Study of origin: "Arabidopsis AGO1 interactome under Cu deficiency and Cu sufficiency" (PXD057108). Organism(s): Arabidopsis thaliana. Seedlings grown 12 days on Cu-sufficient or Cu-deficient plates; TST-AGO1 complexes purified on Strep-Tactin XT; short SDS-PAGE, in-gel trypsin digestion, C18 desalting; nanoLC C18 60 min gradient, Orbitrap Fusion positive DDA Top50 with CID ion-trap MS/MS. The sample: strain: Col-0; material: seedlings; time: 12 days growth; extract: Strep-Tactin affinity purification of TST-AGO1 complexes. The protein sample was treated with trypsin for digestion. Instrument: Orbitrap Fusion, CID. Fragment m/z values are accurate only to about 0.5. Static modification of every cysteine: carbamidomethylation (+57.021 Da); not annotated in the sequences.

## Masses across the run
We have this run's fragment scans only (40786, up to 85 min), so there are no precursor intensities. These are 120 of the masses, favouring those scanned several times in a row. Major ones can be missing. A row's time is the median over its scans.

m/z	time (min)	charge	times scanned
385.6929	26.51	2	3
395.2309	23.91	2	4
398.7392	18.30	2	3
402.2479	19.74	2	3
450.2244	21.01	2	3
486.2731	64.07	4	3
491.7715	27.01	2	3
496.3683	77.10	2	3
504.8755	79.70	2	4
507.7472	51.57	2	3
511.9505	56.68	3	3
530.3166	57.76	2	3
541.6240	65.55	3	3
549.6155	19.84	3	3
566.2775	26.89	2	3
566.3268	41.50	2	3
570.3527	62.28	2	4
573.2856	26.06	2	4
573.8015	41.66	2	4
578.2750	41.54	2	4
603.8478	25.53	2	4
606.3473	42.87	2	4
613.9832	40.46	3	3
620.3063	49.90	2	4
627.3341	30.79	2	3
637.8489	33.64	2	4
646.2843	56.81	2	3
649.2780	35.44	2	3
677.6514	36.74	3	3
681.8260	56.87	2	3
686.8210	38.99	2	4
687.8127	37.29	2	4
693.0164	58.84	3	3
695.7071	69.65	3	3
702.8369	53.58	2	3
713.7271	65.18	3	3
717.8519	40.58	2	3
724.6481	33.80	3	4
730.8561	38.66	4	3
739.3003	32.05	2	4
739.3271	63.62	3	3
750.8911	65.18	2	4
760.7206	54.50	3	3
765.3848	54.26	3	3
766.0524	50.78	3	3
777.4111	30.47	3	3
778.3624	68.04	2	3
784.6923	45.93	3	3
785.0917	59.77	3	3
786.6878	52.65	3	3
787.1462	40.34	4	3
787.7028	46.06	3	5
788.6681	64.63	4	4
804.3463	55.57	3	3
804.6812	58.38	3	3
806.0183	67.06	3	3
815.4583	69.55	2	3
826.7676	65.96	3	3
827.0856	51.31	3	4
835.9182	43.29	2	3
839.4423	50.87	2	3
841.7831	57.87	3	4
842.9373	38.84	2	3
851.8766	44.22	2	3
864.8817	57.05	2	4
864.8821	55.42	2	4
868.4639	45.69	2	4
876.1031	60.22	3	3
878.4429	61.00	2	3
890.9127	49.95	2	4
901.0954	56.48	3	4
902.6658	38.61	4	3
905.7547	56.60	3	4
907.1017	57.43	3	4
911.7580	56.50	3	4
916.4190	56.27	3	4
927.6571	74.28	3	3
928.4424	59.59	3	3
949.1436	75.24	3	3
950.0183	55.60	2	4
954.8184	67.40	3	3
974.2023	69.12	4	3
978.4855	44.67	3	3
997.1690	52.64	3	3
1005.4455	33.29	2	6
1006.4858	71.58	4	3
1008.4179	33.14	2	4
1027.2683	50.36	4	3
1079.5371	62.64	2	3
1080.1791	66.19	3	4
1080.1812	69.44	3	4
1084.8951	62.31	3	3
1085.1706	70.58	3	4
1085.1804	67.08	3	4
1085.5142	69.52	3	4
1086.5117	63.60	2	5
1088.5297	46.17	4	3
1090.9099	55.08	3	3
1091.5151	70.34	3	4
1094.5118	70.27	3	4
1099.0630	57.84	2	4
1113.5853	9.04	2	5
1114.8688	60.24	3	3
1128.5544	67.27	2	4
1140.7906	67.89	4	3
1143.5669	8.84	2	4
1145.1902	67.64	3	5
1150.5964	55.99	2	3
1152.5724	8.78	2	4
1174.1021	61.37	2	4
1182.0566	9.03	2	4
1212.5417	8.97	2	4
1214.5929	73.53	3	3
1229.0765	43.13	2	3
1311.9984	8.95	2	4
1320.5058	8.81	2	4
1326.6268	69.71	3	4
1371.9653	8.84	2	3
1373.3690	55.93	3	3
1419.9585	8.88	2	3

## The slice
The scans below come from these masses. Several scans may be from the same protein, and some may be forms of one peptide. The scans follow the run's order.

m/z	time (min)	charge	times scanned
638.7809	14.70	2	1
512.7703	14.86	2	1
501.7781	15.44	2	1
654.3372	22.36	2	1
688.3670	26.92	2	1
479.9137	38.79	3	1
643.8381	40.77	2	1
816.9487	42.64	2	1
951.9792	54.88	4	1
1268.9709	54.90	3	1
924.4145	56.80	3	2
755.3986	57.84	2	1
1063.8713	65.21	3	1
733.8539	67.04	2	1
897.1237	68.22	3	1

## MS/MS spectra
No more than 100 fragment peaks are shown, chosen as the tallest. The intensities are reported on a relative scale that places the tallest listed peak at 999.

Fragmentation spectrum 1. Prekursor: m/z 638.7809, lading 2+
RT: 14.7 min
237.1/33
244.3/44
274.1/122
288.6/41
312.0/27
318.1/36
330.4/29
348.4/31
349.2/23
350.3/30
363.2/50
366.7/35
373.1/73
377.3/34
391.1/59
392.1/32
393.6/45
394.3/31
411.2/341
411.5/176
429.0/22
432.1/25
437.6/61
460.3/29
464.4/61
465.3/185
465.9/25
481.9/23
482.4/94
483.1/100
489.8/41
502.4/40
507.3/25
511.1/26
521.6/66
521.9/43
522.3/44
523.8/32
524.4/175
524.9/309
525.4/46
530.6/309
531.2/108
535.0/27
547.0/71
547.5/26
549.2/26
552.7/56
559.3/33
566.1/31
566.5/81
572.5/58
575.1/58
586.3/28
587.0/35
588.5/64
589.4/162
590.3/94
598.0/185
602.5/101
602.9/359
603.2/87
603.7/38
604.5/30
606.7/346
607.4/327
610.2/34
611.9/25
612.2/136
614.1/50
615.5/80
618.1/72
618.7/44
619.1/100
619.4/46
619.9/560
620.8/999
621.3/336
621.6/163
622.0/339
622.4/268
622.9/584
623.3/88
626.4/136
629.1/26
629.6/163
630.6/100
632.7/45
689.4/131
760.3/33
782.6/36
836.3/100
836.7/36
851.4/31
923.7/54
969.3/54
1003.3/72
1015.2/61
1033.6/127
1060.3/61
Interpretation: SEHSM(+15.99)AASSEPK (90%)
Annotation:
244.3: y2
373.1: y3
460.3: y4
689.4: y7
836.3: y8
530.6: y10²⁺
1033.6: b10
629.6: prec-H2O²⁺

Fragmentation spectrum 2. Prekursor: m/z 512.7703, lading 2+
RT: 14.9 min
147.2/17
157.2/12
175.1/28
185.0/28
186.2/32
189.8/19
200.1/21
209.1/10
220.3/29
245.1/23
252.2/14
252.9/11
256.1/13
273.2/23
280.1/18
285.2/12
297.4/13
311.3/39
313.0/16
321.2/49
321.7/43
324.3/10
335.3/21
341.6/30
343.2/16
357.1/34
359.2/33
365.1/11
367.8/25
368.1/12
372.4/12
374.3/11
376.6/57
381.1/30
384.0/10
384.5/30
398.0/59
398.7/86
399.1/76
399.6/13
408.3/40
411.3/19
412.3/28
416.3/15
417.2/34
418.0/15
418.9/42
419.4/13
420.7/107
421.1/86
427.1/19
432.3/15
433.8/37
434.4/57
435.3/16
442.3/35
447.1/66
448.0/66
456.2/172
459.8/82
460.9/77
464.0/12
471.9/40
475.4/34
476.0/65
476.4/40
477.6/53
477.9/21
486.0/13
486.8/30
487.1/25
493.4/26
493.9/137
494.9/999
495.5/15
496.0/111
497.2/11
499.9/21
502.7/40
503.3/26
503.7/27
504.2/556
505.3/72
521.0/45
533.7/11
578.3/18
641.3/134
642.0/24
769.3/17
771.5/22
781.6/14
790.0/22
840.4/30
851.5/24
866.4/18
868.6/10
Interpretation: LAAQHGSANR (99%)
Annotation:
175.1: y1
447.1: y4
504.2: y5
641.3: y6
840.4: y8
420.7: y8²⁺
456.2: y9²⁺
185.0: b2
487.1: y5-NH3
505.3: y5+i

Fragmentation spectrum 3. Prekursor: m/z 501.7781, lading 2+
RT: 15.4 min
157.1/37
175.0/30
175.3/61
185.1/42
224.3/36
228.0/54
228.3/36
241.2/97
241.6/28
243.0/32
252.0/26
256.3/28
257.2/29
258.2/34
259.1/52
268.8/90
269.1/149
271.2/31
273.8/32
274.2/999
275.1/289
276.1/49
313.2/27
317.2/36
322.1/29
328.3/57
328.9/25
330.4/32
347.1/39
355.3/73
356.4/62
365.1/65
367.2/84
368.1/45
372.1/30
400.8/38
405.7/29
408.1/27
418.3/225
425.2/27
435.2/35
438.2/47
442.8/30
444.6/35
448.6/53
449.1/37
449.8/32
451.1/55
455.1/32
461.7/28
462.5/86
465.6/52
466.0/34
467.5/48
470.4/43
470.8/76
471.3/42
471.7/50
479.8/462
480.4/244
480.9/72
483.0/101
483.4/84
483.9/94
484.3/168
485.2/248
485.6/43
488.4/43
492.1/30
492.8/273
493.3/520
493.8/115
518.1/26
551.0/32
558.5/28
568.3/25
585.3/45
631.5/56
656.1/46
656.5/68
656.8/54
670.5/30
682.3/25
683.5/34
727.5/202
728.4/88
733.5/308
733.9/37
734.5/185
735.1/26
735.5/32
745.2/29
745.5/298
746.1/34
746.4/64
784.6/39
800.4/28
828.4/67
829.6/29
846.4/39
Interpretation: TRNNVAATR (99%)
Annotation:
175.3: y1
418.3: y4
745.5: y7
585.3: b5
656.5: b6
727.5: b7
828.4: b8
241.2: b2-NH3
568.3: b5-NH3
492.8: prec-H2O²⁺
728.4: b7+i
829.6: b8+i

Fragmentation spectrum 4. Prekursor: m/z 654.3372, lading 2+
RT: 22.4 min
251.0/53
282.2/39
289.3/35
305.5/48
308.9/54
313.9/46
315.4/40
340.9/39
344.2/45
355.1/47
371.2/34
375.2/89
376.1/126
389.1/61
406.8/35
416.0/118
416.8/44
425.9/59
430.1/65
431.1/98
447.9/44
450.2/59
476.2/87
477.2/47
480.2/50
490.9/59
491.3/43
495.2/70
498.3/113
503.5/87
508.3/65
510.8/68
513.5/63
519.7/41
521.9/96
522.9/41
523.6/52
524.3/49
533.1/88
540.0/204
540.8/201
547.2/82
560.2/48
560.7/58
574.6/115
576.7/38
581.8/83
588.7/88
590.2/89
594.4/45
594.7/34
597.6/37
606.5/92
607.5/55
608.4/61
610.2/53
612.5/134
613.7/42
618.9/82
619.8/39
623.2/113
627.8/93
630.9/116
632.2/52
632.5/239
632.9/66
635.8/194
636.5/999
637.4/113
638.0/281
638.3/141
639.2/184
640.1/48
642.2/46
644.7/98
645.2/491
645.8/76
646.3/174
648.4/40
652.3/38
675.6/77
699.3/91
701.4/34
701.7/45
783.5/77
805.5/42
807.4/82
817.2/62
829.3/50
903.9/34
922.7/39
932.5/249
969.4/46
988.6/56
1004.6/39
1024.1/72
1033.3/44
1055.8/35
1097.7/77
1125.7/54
Interpretation: TSICQKVDAGTK (90%)
Annotation:
376.1: y4
491.3: y5
932.5: b8
590.2: b5 or y6
645.2: prec-H2O²⁺

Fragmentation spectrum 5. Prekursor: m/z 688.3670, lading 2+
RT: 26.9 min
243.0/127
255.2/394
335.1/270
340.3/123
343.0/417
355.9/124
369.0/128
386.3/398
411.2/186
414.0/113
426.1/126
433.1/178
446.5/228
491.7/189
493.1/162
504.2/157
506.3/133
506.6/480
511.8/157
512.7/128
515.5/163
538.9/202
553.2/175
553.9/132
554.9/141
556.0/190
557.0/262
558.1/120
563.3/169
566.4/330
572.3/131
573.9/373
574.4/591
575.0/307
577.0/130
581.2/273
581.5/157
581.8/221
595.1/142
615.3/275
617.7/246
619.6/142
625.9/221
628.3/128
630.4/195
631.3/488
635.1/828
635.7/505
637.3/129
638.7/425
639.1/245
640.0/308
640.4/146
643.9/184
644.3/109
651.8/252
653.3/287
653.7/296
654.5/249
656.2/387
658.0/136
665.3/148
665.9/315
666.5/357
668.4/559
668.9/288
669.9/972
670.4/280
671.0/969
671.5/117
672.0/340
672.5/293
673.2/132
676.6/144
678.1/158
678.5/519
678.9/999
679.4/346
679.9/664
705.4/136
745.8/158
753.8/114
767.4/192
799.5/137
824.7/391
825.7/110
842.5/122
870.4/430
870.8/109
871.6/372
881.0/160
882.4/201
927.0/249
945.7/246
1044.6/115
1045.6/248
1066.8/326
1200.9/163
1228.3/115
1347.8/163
Interpretation: VDVNGDKAAPVYK (90%)
Annotation:
506.6: y4
446.5: y8²⁺
581.5: y11²⁺
639.1: y12²⁺
799.5: b8
870.4: b9
1066.8: b11

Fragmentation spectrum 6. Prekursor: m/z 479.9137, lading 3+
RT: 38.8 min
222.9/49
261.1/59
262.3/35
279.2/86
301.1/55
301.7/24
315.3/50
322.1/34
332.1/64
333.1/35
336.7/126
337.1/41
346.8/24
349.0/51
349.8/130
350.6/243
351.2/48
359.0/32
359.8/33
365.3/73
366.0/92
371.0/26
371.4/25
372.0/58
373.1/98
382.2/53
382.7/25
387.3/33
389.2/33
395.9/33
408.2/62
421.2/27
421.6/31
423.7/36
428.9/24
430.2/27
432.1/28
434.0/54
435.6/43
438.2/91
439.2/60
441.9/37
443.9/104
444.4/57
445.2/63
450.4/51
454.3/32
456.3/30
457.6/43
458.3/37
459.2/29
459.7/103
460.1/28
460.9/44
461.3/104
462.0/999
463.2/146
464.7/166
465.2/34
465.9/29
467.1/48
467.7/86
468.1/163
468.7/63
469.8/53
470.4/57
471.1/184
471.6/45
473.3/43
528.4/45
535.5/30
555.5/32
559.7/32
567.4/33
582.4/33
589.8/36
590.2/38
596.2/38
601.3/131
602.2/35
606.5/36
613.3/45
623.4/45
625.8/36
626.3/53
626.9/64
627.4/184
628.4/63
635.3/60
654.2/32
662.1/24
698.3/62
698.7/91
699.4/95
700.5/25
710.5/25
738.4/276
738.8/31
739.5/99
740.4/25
Interpretation: DAKGNDVDLSIYK (99%)
Annotation:
623.4: y5
738.4: y6
601.3: b6
350.6: b7²⁺
464.7: b9²⁺
602.2: b6+i

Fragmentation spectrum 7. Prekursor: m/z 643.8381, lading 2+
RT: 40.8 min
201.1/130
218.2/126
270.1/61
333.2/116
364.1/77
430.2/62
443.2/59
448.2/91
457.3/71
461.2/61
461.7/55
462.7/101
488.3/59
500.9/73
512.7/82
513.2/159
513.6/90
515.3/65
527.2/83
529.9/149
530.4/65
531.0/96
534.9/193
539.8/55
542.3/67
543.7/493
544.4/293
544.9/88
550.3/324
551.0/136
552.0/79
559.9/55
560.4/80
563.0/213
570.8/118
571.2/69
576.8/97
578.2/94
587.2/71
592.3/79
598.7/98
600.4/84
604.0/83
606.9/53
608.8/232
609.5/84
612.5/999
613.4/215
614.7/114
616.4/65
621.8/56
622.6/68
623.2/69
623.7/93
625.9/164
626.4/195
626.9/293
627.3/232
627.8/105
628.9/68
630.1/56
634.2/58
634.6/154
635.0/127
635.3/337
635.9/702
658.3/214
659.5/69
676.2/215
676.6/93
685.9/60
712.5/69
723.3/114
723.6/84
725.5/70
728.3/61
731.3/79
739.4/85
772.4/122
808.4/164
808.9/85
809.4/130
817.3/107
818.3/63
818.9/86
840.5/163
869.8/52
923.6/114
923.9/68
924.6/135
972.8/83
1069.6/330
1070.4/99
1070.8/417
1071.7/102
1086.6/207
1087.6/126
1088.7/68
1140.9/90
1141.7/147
Interpretation: SLYDFTVKDAK (99%)
Annotation:
218.2: y2
333.2: y3
560.4: y5
923.6: y8
1086.6: y9
543.7: y9²⁺
600.4: y10²⁺
201.1: b2
626.4: b5
1069.6: b9
542.3: y5-H2O
808.4: y7 or b7-H2O
635.0: prec-H2O²⁺
1087.6: y9+i

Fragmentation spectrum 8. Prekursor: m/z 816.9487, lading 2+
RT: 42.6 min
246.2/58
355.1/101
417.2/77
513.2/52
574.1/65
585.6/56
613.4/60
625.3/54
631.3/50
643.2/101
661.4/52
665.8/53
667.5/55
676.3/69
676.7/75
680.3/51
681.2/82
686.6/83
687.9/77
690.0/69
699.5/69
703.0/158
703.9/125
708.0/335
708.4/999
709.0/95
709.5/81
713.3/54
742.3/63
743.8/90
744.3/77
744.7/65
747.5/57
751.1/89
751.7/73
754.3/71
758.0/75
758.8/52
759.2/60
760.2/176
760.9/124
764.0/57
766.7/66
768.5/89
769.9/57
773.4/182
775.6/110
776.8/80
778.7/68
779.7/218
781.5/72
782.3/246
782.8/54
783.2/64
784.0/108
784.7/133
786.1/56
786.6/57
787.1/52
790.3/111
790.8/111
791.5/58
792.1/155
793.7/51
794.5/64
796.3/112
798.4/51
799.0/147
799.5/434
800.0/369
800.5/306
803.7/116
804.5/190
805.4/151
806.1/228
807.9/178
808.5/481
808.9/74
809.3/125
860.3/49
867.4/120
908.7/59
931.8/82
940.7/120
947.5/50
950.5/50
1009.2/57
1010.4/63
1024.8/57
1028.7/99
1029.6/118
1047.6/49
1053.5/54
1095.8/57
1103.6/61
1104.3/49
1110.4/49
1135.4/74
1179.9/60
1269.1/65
Interpretation: FAPTTSPLSIEKDVK (90%)
Annotation:
246.2: y2
931.8: y8
1028.7: y9
708.0: y13²⁺
417.2: b4
743.8: y14²⁺ or b14²⁺
807.9: prec-H2O²⁺

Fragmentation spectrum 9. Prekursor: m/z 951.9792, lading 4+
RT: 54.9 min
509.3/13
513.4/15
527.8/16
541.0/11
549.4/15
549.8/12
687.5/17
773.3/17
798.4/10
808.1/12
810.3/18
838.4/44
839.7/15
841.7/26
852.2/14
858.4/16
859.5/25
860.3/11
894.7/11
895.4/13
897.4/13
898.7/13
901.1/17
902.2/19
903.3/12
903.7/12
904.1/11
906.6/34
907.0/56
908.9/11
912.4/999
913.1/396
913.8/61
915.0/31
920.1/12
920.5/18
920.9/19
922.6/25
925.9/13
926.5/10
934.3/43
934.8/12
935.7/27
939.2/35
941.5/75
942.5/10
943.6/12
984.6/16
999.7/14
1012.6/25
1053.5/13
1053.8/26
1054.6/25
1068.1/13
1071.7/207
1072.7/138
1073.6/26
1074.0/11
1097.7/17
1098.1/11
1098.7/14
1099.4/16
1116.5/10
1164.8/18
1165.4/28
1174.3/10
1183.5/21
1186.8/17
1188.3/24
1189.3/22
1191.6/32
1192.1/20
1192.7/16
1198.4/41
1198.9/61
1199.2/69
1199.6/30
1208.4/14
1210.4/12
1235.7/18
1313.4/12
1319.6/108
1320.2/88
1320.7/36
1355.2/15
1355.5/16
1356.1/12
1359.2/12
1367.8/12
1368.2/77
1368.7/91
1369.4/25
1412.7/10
Interpretation: IVTAKPAESSSPPASSSDFEDLFKDTPNLTTQQAPK (90%)
Annotation:
1198.9: y11
1191.6: y21²⁺
1319.6: y24²⁺
912.4: y25³⁺
1071.7: b11
1072.7: b11+i

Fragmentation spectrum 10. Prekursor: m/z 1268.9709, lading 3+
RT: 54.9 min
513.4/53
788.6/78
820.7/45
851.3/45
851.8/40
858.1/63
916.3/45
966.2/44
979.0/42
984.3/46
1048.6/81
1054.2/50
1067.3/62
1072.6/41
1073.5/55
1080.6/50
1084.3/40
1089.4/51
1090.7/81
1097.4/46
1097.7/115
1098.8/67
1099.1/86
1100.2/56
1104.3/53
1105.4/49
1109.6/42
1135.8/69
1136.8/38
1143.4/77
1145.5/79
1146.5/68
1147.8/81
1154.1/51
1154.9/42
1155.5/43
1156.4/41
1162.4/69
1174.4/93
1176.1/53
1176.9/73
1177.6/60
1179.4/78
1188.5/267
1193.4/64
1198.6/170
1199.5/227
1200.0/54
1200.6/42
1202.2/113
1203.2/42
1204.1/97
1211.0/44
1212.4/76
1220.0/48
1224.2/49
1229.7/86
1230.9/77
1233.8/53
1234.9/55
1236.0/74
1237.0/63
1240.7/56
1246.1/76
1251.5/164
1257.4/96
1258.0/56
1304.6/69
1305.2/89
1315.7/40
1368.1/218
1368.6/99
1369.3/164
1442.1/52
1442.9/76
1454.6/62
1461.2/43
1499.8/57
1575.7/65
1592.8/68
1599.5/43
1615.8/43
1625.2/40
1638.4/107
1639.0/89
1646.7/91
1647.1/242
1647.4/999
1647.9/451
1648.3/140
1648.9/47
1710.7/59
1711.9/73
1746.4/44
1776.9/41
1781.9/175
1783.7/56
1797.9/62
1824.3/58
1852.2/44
Interpretation: IVTAKPAESSSPPASSSDFEDLFKDTPNLTTQQAPK (90%)
Annotation:
1097.7: y10
1198.6: y11
1147.8: y20²⁺
1368.1: y25²⁺
1647.1: y31²⁺
513.4: b5
1080.6: y10-NH3
1098.8: y10+i

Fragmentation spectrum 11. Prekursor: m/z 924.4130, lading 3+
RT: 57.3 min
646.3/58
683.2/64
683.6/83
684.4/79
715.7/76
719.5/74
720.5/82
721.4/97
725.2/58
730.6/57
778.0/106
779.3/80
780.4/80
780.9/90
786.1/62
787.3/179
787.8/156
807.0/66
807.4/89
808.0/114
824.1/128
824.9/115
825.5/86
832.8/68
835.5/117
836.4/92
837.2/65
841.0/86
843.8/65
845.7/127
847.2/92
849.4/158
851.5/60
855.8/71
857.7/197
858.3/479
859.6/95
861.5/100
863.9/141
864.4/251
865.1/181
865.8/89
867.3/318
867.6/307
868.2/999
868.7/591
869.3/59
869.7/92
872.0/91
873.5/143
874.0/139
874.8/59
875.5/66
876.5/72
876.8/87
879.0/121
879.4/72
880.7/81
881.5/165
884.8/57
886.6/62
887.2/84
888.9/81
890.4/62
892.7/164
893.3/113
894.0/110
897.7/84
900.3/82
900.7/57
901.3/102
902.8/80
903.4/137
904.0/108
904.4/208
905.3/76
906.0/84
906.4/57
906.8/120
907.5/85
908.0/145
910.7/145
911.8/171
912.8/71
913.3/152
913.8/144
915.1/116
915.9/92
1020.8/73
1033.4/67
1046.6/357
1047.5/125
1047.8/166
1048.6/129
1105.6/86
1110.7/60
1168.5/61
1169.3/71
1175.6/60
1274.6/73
Interpretation: none found

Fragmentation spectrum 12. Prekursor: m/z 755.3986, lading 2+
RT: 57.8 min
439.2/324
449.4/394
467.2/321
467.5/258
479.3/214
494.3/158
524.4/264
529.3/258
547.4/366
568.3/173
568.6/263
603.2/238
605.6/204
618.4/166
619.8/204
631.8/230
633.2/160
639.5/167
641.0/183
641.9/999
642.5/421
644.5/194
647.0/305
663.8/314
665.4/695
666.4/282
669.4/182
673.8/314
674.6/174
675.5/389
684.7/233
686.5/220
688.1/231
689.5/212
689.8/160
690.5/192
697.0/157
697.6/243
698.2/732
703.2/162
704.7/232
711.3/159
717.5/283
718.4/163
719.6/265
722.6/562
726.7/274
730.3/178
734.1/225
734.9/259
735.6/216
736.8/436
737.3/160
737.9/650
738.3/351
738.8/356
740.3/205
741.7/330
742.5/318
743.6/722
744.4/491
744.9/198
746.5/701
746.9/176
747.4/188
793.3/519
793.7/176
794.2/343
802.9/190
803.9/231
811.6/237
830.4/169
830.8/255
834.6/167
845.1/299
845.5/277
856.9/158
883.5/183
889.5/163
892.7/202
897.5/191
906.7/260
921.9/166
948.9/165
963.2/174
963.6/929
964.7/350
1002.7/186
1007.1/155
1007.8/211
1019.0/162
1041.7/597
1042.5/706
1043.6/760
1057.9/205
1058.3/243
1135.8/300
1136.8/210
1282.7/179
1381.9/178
Interpretation: GGLFGDGIKWNFAK (99%)
Annotation:
479.3: y4
665.4: y5
793.3: y6
906.7: y7
963.6: y8
1135.8: y10
1282.7: y11
641.9: y11²⁺
547.4: b6
717.5: b8
845.5: b9
529.3: b6-H2O
746.5: prec-H2O²⁺
666.4: y5+i
718.4: b8+i
964.7: y8+i
1136.8: y10+i

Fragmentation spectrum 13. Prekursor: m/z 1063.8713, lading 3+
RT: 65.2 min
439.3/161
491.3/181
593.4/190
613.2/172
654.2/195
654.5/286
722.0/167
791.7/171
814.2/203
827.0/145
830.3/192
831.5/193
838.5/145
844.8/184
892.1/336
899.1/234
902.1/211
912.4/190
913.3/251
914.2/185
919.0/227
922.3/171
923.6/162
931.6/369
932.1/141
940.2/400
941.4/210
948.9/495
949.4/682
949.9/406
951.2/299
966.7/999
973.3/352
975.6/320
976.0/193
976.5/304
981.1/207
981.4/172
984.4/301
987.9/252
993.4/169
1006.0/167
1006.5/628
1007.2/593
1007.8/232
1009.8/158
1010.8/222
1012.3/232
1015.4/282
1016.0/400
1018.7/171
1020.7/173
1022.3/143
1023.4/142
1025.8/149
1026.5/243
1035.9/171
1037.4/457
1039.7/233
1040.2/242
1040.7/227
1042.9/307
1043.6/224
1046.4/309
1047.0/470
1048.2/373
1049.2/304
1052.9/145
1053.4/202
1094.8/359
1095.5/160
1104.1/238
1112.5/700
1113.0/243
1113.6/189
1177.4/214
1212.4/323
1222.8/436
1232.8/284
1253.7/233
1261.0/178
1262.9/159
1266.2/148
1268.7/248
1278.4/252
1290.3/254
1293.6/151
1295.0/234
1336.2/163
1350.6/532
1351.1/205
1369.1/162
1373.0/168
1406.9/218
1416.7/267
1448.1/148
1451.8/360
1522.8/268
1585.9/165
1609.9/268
Interpretation: TNIVSPFAMHQQQVAMLAQQQALYMAAAK (99%)
Annotation:
491.3: y5
654.5: y6
838.5: y8
966.7: y9
1094.8: y10
1222.8: y11
1293.6: y12
1406.9: y13
919.0: y17²⁺
1047.0: y19²⁺
791.7: b14²⁺
827.0: b15²⁺
949.4: b17²⁺
1112.5: b20²⁺
1212.4: b22²⁺
1350.6: b24²⁺
940.2: b17-H2O²⁺

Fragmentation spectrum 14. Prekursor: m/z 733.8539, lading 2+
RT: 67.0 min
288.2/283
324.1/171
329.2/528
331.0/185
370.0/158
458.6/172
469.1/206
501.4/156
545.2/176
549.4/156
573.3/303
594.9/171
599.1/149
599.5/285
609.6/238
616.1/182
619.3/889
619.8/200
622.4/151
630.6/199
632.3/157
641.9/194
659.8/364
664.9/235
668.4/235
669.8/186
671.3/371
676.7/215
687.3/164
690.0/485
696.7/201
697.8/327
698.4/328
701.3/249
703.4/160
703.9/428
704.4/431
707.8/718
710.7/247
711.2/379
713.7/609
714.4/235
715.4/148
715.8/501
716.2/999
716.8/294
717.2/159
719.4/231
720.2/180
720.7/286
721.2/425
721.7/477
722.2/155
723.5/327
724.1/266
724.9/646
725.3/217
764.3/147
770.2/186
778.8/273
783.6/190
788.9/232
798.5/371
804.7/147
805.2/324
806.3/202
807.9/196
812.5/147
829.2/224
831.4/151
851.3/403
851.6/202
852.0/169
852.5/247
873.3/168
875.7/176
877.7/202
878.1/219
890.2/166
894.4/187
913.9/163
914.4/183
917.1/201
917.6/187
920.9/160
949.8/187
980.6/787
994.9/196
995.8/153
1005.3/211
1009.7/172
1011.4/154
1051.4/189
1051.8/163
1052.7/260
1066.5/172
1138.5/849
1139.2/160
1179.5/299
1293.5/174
Interpretation: DNVSAEFMDGILR (99%)
Annotation:
288.2: y2
573.3: y5
704.4: y6
851.3: y7
980.6: y8
1051.4: y9
1138.5: y10
619.3: y11²⁺
329.2: b3
894.4: b8
1066.5: b10
1179.5: b11
469.1: b5-H2O
724.9: prec-H2O²⁺

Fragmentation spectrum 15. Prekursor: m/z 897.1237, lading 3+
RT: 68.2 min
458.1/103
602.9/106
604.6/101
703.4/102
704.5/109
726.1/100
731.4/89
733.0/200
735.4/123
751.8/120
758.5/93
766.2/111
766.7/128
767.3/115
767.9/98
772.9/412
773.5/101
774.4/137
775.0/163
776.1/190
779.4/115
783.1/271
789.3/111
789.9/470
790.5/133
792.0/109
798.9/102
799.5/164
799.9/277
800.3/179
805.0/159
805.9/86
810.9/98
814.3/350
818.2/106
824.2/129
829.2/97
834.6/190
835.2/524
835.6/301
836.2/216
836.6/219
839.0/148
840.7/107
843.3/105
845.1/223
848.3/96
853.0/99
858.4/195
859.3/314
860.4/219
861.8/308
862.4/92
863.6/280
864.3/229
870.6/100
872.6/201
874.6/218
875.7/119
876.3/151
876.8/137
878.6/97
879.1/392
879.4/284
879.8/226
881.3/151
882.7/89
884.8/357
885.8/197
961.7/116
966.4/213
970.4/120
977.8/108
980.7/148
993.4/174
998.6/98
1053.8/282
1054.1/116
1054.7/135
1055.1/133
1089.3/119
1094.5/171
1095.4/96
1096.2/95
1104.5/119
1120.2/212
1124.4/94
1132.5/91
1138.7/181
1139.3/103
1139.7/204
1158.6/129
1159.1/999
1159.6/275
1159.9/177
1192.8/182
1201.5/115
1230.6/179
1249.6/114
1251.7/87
Interpretation: VSWPLPSNVNKDNVSAEFMDGILR as its M+1 isotope (95%)
Annotation:
704.5: y6
1138.7: y10
961.7: y17²⁺
1053.8: y19²⁺
1158.6: y21²⁺
772.9: y21³⁺
1251.7: y22²⁺
835.2: y22³⁺
881.3: b8
1094.5: b10
776.1: b14²⁺
980.7: y8 or b9
1095.4: b10+i

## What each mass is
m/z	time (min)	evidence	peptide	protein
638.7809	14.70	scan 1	SEHSM(+15.99)AASSEPK	GPX6
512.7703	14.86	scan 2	LAAQHGSANR	F13G24.180
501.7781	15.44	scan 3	TRNNVAATR	AGD5
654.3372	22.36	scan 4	TSICQKVDAGTK	26-kD peroxisomal membrane protein (A7VJH1)
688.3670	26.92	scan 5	VDVNGDKAAPVYK	GPX6
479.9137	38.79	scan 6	DAKGNDVDLSIYK	GPX6
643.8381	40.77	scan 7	SLYDFTVKDAK	GPX6
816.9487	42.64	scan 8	FAPTTSPLSIEKDVK	GPX6
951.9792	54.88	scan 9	IVTAKPAESSSPPASSSDFEDLFKDTPNLTTQQAPK	AGD5
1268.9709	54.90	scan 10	IVTAKPAESSSPPASSSDFEDLFKDTPNLTTQQAPK	AGD5
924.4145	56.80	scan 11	unknown	-
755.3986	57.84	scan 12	GGLFGDGIKWNFAK	GPX6
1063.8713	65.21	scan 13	TNIVSPFAMHQQQVAMLAQQQALYMAAAK	AGD5
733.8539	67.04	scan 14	DNVSAEFMDGILR	26-kD peroxisomal membrane protein (A7VJH1)
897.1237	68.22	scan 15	VSWPLPSNVNKDNVSAEFMDGILR as its M+1 isotope	26-kD peroxisomal membrane protein (A7VJH1)

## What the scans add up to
- Scans 1, 5, 6, 7, 8 and 12: 6 peptides of Probable phospholipid hydroperoxide glutathione peroxidase 6, mitochondrial (GPX6, O48646). These scans cover residues 60-92, 166-178, 185-198 and 211-225 of its 232 residues.
- Scans 3, 9, 10 and 13: 3 peptides of ADP-ribosylation factor GTPase-activating protein AGD5 (AGD5, Q9FL69). These scans cover residues 173-181, 275-310 and 323-351 of its 483 residues.
- Scans 4, 14 and 15: 3 peptides of 26-kD peroxisomal membrane protein (A7VJH1). These scans cover residues 228-239 and 257-280 of its 286 residues.